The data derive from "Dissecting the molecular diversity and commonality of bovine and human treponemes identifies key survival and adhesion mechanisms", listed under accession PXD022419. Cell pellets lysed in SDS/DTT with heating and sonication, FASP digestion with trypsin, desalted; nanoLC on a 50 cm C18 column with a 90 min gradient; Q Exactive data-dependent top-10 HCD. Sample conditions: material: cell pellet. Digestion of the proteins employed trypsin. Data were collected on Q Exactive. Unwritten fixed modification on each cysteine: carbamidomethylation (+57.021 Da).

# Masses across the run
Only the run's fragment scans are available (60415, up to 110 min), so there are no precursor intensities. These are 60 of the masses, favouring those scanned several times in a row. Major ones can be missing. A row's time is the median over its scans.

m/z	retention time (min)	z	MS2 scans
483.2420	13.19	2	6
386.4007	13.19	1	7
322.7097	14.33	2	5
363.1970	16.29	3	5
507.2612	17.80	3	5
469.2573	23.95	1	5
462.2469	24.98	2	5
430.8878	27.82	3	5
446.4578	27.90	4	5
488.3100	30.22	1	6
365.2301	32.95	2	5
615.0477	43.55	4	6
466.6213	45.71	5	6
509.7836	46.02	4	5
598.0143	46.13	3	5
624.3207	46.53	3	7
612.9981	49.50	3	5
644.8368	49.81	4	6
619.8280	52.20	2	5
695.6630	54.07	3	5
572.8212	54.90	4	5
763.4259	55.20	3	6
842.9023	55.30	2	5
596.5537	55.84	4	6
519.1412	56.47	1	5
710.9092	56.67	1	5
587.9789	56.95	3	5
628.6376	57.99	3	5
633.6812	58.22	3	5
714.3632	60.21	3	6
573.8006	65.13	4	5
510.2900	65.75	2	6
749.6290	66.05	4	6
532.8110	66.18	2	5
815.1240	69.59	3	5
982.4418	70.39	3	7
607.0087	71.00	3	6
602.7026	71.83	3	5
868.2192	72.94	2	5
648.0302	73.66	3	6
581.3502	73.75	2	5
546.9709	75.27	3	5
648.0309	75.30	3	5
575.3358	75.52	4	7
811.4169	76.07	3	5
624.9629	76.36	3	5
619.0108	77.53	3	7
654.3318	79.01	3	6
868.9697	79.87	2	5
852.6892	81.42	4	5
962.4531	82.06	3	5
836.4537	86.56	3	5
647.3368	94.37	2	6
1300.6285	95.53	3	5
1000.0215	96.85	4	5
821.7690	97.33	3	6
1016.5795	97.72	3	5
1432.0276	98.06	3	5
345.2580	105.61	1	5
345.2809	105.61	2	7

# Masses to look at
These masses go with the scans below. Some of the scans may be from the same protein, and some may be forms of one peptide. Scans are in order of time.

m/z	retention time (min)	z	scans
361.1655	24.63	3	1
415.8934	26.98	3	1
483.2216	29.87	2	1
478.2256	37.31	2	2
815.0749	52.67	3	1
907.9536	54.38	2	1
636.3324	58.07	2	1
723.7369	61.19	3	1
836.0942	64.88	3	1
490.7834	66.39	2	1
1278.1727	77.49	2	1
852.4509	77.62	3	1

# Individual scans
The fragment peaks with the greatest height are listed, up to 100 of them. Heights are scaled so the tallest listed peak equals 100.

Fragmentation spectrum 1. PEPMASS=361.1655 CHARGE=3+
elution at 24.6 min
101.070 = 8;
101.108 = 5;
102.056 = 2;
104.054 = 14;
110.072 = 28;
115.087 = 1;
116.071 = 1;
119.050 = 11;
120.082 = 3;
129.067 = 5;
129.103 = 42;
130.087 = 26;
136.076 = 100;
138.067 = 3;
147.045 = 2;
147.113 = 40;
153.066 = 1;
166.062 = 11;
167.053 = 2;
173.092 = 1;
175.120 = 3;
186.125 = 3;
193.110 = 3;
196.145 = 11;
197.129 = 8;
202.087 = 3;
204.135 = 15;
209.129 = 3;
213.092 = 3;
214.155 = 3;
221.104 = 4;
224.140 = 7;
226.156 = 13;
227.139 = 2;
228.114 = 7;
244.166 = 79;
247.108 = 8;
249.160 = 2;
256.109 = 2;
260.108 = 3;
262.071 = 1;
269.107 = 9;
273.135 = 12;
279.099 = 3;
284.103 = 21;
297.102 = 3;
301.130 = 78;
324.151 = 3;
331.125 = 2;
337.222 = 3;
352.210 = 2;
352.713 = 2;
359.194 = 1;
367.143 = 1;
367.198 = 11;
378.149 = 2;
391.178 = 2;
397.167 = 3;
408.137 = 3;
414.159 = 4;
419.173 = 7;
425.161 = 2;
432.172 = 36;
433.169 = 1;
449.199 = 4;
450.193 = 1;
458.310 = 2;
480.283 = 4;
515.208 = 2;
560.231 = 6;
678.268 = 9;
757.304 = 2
Rank 1: YHMQYDPK
Conf.: 99%
Runners-up: none
Source protein: Aminotransferase (yugH, A0A0B7GWX7, Treponema phagedenis)
Peak labels:
136.076  immonium Y
244.166  y2
301.130  b2
129.103  y1-H2O
147.113  y1
432.172  b3
110.072  immonium H
130.087  y1-NH3
104.054  immonium M
226.156  y2-H2O
273.135  a2
269.107  internal-HM
101.070  immonium Q
560.231  b4
101.108  immonium K
414.159  b3-H2O
279.099  internal-YD
397.167  internal-HMQ
260.108  internal-MQ
227.139  y2-NH3
359.194  y3

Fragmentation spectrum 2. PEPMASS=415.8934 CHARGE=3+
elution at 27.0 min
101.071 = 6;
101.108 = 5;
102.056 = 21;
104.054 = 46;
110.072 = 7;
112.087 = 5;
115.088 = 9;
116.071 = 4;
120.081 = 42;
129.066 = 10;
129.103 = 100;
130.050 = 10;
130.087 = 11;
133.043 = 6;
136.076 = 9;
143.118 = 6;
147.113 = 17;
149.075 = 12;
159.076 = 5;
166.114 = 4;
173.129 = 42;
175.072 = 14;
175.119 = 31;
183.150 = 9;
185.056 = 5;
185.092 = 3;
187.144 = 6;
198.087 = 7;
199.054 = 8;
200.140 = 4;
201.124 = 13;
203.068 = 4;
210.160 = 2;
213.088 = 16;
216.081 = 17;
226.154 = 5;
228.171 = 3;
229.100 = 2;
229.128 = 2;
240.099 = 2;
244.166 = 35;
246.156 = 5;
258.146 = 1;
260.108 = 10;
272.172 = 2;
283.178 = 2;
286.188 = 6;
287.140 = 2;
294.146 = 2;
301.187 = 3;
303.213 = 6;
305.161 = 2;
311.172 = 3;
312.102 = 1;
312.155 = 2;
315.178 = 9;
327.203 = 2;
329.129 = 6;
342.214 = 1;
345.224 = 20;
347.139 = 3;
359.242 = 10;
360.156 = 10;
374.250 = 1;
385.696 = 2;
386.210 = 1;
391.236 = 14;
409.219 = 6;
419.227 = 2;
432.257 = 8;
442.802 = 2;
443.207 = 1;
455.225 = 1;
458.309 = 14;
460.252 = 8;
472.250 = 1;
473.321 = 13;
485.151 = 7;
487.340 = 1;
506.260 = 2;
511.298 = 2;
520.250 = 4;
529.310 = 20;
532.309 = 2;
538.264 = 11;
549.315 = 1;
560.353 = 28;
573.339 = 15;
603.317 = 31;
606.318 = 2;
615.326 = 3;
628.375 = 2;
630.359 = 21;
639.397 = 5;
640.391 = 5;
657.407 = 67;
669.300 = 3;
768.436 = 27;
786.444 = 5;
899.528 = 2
Rank 1: MQSIEPSGIRK
Conf.: 99%
Runners-up: none
Source protein: Aminotransferase (yugH, A0A0B7GWX7, Treponema phagedenis)
Peak labels:
129.103  y1-H2O
657.407  y6
104.054  immonium M
560.353  y5
768.436  y7-H2O
102.056  immonium E
147.113  y1
473.321  y4
130.087  y1-NH3
260.108  b2
329.129  b3-H2O
101.071  immonium Q
303.213  y2
286.188  y2-NH3
112.087  immonium R-NH3
639.397  y6-H2O
101.108  immonium K
786.444  y7
200.140  y3-NH3++
669.300  b6-NH3
347.139  b3
899.528  y8
511.298  internal-PSGIR
258.146  internal-SGI

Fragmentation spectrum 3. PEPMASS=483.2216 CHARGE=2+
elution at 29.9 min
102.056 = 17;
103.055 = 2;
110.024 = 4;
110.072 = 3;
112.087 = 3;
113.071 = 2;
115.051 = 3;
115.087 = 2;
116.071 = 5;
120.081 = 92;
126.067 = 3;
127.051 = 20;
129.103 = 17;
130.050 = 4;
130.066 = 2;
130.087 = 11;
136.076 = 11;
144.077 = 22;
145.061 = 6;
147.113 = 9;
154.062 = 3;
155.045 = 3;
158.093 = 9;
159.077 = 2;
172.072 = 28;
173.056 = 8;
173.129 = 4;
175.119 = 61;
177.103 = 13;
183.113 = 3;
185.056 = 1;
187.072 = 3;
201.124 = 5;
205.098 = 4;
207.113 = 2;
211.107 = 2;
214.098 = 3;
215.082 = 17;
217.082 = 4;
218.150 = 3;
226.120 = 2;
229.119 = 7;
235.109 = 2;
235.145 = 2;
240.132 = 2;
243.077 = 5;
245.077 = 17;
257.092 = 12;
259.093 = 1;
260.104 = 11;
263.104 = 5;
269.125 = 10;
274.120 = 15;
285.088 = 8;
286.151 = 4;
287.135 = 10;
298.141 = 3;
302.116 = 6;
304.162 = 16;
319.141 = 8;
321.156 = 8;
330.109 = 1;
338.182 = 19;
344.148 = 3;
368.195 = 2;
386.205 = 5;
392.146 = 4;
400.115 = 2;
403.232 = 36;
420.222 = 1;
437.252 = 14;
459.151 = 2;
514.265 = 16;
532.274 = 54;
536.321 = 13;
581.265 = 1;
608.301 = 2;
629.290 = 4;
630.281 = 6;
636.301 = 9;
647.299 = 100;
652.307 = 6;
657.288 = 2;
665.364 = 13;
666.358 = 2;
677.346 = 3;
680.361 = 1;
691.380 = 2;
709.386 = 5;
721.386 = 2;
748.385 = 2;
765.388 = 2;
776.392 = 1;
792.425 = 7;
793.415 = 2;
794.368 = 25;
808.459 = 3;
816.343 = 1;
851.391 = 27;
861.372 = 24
Rank 1: NGFDEVER
Conf.: 99%
Runners-up: none
Source protein: Aminotransferase (yugH, A0A0B7GWX7, Treponema phagedenis)
Peak labels:
647.299  y5
120.081  immonium F
175.119  y1
532.274  y4
403.232  y3
172.072  b2
851.391  y7
794.368  y6
144.077  a2
102.056  immonium E
245.077  internal-DE
304.162  y2
514.265  y4-H2O
177.103  internal-GF-CO
287.135  y2-NH3
158.093  y1-NH3
319.141  b3
229.119  internal-EV
302.116  b3-NH3
201.124  internal-EV-CO
386.205  y3-NH3
263.104  internal-FD
286.151  y2-H2O
629.290  y5-H2O
217.082  internal-DE-CO
392.146  internal-FDE
205.098  internal-GF
344.148  internal-DEV
112.087  immonium R-NH3
154.062  b2-H2O
155.045  b2-NH3
211.107  internal-EV-H2O
235.109  internal-FD-CO

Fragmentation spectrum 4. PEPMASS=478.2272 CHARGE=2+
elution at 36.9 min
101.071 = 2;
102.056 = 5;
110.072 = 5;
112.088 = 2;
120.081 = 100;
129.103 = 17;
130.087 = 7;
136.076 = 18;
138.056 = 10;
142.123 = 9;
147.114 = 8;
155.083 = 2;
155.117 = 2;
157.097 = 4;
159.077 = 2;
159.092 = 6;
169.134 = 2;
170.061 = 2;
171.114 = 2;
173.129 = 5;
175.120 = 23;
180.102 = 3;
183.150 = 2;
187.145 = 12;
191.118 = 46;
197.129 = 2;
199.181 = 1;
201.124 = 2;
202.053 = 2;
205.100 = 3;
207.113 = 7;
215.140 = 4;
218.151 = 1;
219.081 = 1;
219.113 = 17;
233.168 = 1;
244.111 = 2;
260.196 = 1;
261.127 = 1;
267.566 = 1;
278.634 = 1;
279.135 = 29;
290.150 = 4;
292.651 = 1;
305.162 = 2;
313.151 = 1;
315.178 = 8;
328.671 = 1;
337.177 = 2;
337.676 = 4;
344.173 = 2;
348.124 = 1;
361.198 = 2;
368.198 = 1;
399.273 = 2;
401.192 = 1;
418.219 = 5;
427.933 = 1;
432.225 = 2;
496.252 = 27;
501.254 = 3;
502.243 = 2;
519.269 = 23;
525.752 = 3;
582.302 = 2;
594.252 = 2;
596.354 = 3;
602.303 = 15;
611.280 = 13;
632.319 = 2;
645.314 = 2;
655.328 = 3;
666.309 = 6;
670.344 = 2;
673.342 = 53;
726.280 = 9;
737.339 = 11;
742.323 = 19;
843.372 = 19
Rank 1: AFAM(+15.99)TGWR
Conf.: 99%
Runners-up: none
Source protein: Aminotransferase (yugH, A0A0B7GWX7, Treponema phagedenis)
Peak labels:
120.081  immonium F
673.342  y6-CH4SO
191.118  a2
519.269  y4
175.120  y1
219.113  b2
602.303  y5-CH4SO
737.339  y6
666.309  y5
159.092  immonium W
418.219  y3
290.150  b3
501.254  y4-H2O
502.243  y4-NH3
344.173  y2-NH3
112.088  immonium R-NH3
361.198  y2
401.192  y3-NH3

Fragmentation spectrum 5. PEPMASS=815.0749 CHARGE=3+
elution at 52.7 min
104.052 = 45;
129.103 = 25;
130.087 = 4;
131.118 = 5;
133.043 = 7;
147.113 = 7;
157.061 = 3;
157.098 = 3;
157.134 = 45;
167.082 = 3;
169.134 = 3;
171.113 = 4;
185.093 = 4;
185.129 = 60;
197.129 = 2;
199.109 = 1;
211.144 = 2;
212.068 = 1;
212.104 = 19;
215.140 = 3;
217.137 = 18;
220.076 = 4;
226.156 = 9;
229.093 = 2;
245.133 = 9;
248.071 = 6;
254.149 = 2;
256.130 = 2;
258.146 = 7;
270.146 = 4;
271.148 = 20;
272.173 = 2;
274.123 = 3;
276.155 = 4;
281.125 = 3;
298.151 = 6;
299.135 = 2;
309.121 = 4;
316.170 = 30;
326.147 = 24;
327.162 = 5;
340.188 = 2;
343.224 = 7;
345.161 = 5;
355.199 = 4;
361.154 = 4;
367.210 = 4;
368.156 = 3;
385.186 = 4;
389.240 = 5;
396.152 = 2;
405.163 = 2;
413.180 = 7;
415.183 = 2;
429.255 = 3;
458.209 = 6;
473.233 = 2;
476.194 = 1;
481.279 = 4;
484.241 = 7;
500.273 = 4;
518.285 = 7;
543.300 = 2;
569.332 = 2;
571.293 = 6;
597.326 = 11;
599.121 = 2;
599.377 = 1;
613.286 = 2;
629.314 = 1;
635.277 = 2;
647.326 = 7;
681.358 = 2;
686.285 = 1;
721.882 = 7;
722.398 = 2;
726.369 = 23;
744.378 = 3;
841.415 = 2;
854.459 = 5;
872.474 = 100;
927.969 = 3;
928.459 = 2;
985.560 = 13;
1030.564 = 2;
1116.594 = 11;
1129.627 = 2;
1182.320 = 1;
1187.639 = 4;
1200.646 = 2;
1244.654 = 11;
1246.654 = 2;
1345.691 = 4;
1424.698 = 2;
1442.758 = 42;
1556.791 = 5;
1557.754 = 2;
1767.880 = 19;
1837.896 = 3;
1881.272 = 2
Rank 1: ALMLCSPNNPTGAMIPKEELEK
Conf.: 99%
Runners-up: none
Source protein: Aminotransferase (yugH, A0A0B7GWX7, Treponema phagedenis)
Peak labels:
872.474  y7
185.129  b2
104.052  immonium M
157.134  a2
1442.758  y13
316.170  b3
129.103  y1-H2O
326.147  internal-PNN
726.369  internal-PKEELE
212.104  internal-PN
217.137  internal-LM-CO
985.560  y8
597.326  internal-PKEEL
1244.654  y11
1116.594  y9
226.156  internal-PK
245.133  internal-LM
518.285  y4
647.326  y5
147.113  y1
258.146  y2-H2O
133.043  immonium C(cam)
413.180  internal-SPNN
721.882  y13++
484.241  internal-PKEE
248.071  internal-CS
571.293  internal-PTGAMI
458.209  internal-LCSP
854.459  y7-H2O
389.240  y3
1556.791  y14
220.076  internal-CS-CO
355.199  internal-PKE
1187.639  y10
130.087  y1-NH3
500.273  y4-H2O
361.154  internal-LCS
171.113  internal-PT-CO
276.155  y2
185.093  internal-SP
157.098  internal-SP-CO
281.125  internal-SPN-H2O
274.123  internal-LC
1837.896  y17-NH3
927.969  y17++
429.255  b4
167.082  internal-SP-H2O
405.163  internal-MLC
229.093  internal-NN
256.130  internal-PTG
299.135  internal-SPN
211.144  internal-IP
199.109  internal-PT
629.314  y5-H2O

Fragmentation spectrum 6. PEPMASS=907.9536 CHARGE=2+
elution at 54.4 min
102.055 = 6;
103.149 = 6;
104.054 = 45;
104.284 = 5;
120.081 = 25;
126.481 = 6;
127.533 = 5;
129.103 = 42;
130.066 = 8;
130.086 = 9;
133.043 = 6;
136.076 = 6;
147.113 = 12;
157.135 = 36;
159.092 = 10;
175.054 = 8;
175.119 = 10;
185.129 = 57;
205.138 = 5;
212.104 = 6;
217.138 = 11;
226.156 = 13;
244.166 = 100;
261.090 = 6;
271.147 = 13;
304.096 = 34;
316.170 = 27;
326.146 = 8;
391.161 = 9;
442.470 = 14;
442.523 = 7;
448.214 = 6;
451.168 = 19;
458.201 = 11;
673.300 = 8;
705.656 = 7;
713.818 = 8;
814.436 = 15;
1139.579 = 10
Compared with scan 5, the neutral mass is about 628.31 Da lighter. Shared peaks include that scan's b2, b3 and y1. Shifted by that mass: scan 5's y7 to 244.166 (y2 here).
Rank 1: ALMLCSPNNPTGAMIPK
Conf.: 90%
Runners-up: none
Source protein: Aminotransferase (yugH, A0A0B7GWX7, Treponema phagedenis)
Peak labels:
244.166  y2
185.129  b2
104.054  immonium M
129.103  y1-H2O
157.135  a2
316.170  b3
226.156  y2-H2O
147.113  y1
1139.579  y11
130.086  y1-NH3
326.146  internal-PNN
133.043  immonium C(cam)
212.104  internal-PN

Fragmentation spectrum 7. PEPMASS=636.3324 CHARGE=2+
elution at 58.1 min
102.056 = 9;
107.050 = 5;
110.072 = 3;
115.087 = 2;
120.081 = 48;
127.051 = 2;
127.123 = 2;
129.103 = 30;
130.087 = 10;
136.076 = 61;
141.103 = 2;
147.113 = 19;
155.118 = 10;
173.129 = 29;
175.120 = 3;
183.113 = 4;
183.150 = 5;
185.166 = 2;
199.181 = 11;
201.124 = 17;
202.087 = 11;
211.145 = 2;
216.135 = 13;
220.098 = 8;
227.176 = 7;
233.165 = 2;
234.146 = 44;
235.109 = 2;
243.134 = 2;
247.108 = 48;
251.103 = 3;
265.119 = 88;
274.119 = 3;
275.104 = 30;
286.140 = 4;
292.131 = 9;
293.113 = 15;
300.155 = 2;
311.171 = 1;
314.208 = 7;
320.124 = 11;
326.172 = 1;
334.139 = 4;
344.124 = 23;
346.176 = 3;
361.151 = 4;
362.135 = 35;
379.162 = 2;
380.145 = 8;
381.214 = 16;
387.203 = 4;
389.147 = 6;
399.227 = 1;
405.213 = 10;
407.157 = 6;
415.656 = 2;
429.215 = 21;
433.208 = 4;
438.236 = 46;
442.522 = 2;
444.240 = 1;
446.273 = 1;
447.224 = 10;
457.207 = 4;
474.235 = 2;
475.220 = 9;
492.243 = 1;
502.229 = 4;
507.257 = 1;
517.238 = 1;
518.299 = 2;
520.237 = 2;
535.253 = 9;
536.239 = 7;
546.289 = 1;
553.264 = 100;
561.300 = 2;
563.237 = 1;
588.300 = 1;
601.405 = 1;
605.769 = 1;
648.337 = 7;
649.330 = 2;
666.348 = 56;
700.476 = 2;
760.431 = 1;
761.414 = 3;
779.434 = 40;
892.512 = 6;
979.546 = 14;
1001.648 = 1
Rank 1: EYSIILN(+0.98)GFSK
Conf.: 99%
Runners-up: none
Source protein: Aminotransferase (yugH, A0A0B7GWX7, Treponema phagedenis)
Peak labels:
553.264  y5
265.119  a2
136.076  immonium Y
666.348  y6
120.081  immonium F
438.236  y4
234.146  y2
779.434  y7
362.135  b3-H2O
129.103  y1-H2O
275.104  b2-H2O
173.129  internal-SI-CO
147.113  y1
201.124  internal-SI
381.214  y3
293.113  b2
979.546  y9
216.135  y2-H2O
320.124  internal-N(+0.98)GF
199.181  internal-II-CO
130.087  y1-NH3
102.056  a1
292.131  internal-GFS
535.253  y5-H2O
475.220  b4-H2O
380.145  b3
314.208  internal-SII
227.176  internal-II
648.337  y6-H2O
536.239  y5-NH3
407.157  internal-N(+0.98)GFS
892.512  y8
433.208  internal-LN(+0.98)GF
286.140  internal-LN(+0.98)G
183.113  internal-SI-H2O
274.119  internal-GFS-H2O
251.103  internal-YS
761.414  y7-H2O
235.109  internal-FS
588.300  b5-H2O
399.227  internal-ILN(+0.98)G

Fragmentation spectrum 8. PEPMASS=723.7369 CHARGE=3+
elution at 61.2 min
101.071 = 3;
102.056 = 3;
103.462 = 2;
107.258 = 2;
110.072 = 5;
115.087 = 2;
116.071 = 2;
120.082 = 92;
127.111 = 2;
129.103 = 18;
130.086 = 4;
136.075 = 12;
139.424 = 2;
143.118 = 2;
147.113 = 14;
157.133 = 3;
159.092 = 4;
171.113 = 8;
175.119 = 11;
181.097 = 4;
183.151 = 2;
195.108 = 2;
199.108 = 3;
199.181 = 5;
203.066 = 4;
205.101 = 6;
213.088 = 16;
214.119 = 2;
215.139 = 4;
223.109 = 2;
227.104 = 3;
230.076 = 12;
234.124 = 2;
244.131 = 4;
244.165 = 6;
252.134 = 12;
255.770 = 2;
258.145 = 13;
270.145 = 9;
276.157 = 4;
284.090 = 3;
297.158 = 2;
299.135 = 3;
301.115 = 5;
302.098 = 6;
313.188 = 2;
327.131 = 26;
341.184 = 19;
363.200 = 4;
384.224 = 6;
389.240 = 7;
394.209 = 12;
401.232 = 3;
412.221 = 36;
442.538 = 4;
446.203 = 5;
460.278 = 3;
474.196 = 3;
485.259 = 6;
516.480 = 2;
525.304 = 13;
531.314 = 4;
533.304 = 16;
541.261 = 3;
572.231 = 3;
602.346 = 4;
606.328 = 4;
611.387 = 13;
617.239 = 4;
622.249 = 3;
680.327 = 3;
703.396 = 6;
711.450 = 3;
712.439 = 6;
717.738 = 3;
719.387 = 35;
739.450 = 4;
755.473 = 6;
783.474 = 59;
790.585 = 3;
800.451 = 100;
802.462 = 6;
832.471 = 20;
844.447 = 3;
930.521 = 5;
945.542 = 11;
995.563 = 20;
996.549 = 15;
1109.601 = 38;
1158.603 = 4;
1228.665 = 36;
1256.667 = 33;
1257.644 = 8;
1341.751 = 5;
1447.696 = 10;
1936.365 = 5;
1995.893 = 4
Rank 1: LIRLDTAPDNFIPTAAAIEK
Conf.: 99%
Runners-up: none
Source protein: Aminotransferase (yugH, A0A0B7GWX7, Treponema phagedenis)
Peak labels:
800.451  y8
120.082  immonium F
783.474  b7
1109.601  b10
1228.665  a11
412.221  internal-PTAAA
1256.667  b11
327.131  internal-PDN
995.563  b9
341.184  internal-PTAA
129.103  y1-H2O
213.088  internal-PD
147.113  y1
611.387  b5
258.145  y2-H2O
525.304  internal-PTAAAI
230.076  internal-DN
252.134  internal-TAP-H2O
270.145  internal-TAP
171.113  internal-PT-CO
389.240  y3
703.396  y7
712.439  b6
199.181  a2
602.346  y6
130.086  y1-NH3
276.157  y2
531.314  y5
244.131  internal-TAA
181.097  internal-PT-H2O
102.056  immonium E
474.196  internal-PDNF
717.738  prec-H2O+++
199.108  internal-PT
460.278  y4
214.119  internal-AAA

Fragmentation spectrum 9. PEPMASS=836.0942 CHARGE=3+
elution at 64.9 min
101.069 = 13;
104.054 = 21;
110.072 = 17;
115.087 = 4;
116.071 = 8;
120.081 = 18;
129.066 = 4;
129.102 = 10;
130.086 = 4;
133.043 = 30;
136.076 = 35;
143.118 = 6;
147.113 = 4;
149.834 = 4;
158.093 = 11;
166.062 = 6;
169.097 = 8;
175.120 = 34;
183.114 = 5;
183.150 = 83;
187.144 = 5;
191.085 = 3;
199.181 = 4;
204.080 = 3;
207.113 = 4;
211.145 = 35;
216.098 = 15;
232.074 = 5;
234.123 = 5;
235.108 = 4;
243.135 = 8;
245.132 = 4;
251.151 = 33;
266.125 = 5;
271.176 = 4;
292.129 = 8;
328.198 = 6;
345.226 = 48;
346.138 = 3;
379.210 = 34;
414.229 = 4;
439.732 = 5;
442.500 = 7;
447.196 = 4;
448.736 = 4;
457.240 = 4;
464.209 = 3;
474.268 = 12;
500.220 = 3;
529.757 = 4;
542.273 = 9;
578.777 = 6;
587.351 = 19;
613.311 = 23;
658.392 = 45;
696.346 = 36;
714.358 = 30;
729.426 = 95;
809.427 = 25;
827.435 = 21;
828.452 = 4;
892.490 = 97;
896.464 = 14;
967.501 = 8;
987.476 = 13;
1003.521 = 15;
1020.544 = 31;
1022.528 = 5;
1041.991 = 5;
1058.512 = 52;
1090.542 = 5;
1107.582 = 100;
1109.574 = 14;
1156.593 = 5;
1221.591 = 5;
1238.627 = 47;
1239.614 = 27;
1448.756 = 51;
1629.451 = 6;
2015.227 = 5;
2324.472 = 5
Rank 1: LHQYATICAPIMSQYAALEGLR
Conf.: 99%
Runners-up: none
Source protein: Aminotransferase (yugH, A0A0B7GWX7, Treponema phagedenis)
Peak labels:
1107.582  y10
892.490  y8
729.426  y7
183.150  internal-PI-CO
1058.512  b9
1448.756  y13
345.226  y3
1238.627  y11
658.392  y6
696.346  b6-H2O
136.076  immonium Y
211.145  internal-PI
379.210  b3
175.120  y1
251.151  b2
1020.544  y9
714.358  b6
133.043  immonium C(cam)
809.427  b7-H2O
613.311  b5
104.054  immonium M
827.435  b7
587.351  y5
110.072  immonium H
216.098  internal-SQ
1003.521  y9-NH3
987.476  b8
474.268  y4
158.093  y1-NH3
542.273  b4
243.135  internal-LE
169.097  internal-AP
292.129  internal-QY
328.198  y3-NH3
1221.591  y11-NH3
266.125  internal-HQ
232.074  internal-CA
245.132  internal-IM
457.240  y4-NH3
235.108  internal-YA
414.229  b7++
529.757  b9++
207.113  internal-YA-CO
271.176  y2-NH3
204.080  internal-CA-CO

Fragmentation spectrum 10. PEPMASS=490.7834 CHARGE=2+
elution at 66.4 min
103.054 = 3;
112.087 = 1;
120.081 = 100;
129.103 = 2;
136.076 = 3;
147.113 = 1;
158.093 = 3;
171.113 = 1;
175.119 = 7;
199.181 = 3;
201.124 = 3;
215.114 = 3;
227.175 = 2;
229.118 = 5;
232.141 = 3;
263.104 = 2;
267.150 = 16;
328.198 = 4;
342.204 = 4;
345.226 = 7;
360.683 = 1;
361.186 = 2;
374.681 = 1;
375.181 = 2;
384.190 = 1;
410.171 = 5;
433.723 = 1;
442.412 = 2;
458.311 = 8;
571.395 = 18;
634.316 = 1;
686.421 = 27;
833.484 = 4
Rank 1: FFDLIIGR
Conf.: 99%
Runners-up: none
Source protein: Aminotransferase (yugH, A0A0B7GWX7, Treponema phagedenis)
Peak labels:
120.081  immonium F
686.421  y6
571.395  y5
267.150  a2
458.311  y4
175.119  y1
345.226  y3
410.171  b3
229.118  internal-DL
342.204  internal-DLI
833.484  y7
328.198  y3-NH3
199.181  internal-LI-CO
201.124  internal-DL-CO
215.114  y2-NH3
232.141  y2
158.093  y1-NH3
227.175  internal-LI
263.104  internal-FD
112.087  immonium R-NH3
171.113  internal-IG

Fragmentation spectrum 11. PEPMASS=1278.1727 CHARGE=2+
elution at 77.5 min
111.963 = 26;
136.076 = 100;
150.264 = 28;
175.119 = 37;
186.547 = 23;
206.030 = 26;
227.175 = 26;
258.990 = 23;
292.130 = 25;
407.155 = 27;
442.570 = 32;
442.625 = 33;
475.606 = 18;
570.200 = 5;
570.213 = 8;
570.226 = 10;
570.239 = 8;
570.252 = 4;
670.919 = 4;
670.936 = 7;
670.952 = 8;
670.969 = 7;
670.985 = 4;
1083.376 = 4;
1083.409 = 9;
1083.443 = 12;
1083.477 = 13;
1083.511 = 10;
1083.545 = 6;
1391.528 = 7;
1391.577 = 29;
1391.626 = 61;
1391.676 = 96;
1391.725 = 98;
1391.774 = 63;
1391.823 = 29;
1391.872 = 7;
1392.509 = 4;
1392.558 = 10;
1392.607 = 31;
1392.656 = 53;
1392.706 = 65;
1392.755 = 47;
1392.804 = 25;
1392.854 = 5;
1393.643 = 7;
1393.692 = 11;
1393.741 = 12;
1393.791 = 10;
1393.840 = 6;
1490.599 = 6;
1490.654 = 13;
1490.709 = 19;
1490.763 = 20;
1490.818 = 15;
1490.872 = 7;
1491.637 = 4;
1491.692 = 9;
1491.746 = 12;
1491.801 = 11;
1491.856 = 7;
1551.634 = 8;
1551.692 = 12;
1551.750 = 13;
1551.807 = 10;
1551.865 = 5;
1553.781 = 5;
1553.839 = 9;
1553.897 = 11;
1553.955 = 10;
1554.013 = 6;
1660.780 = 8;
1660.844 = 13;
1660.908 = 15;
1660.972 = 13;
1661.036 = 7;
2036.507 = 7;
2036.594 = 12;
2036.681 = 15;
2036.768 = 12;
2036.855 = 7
Rank 1: LIYDYQVAVVPGNVFGAGAEGFIR
Conf.: 90%
Runners-up: none
Source protein: Aminotransferase (yugH, A0A0B7GWX7, Treponema phagedenis)
Peak labels:
136.076  immonium Y
1391.725  y14
175.119  y1
407.155  internal-DYQ
227.175  b2
1490.763  y15
1660.908  y17
1660.844  b15-H2O
1083.545  y21++

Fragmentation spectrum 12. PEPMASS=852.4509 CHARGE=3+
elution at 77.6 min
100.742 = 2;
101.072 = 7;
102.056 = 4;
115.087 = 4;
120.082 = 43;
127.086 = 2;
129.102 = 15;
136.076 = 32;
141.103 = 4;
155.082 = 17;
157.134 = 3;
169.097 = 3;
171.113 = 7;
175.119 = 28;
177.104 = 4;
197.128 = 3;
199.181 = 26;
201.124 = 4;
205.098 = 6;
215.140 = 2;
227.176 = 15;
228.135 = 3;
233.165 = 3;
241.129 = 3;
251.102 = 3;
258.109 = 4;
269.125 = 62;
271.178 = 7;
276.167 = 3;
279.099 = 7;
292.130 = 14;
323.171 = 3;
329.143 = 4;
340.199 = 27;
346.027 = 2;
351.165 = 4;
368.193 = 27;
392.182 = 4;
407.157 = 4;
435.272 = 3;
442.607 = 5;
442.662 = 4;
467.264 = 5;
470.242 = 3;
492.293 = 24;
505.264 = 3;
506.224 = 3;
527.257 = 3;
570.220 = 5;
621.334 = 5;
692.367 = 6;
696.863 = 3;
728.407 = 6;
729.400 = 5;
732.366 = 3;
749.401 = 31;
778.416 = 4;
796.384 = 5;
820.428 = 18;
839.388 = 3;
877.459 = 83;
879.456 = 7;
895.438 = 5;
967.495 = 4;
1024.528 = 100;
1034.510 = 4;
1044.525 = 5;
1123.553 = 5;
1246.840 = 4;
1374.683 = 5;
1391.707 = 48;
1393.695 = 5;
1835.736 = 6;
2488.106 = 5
The same neutral mass as scan 11, at another charge and at about the same time. Recurring here: that scan's b2, y1 and y14.
Rank 1: LIYDYQVAVVPGNVFGAGAEGFIR
Conf.: 99%
Runners-up: none
Source protein: Aminotransferase (yugH, A0A0B7GWX7, Treponema phagedenis)
Peak labels:
1024.528  y10
877.459  y9
269.125  internal-PGN
1391.707  y14
120.082  immonium F
136.076  immonium Y
749.401  y7
175.119  y1
368.193  internal-VPGN
199.181  a2
492.293  y4
820.428  y8
155.082  internal-PG
227.176  b2
292.130  internal-YQ
271.178  y2-NH3
279.099  internal-YD
101.072  immonium Q
171.113  internal-VA
692.367  y6
205.098  internal-FG
1374.683  y14-NH3
570.220  internal-YDYQ
796.384  b6
621.334  y5
392.182  internal-IYD
407.157  internal-DYQ
177.104  internal-FG-CO
102.056  immonium E
329.143  internal-AGAE
258.109  internal-GAE
435.272  y3
505.264  b4
732.366  y7-NH3
506.224  internal-DYQV
251.102  internal-YD-CO
197.128  internal-VP
228.135  internal-QV
127.086  internal-PG-CO

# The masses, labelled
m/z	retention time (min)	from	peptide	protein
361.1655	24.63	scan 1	YHMQYDPK	yugH
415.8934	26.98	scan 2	MQSIEPSGIRK	yugH
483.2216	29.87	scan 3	NGFDEVER	yugH
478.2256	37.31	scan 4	AFAM(+15.99)TGWR	yugH
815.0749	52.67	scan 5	ALMLCSPNNPTGAMIPKEELEK	yugH
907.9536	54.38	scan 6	ALMLCSPNNPTGAMIPK	yugH
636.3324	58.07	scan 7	EYSIILN(+0.98)GFSK	yugH
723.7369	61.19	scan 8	LIRLDTAPDNFIPTAAAIEK	yugH
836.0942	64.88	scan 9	LHQYATICAPIMSQYAALEGLR	yugH
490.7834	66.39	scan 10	FFDLIIGR	yugH
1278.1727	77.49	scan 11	LIYDYQVAVVPGNVFGAGAEGFIR	yugH
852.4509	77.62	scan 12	LIYDYQVAVVPGNVFGAGAEGFIR	yugH

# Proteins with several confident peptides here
- Scans 1, 2, 3, 4, 5, 6, 7, 8, 9, 10, 11 and 12: 11 peptides of Aminotransferase (yugH, A0A0B7GWX7, Treponema phagedenis). These scans cover residues 12-30, 84-91, 139-158, 166-187, 225-243, 260-289 and 339-362 of its 391 residues.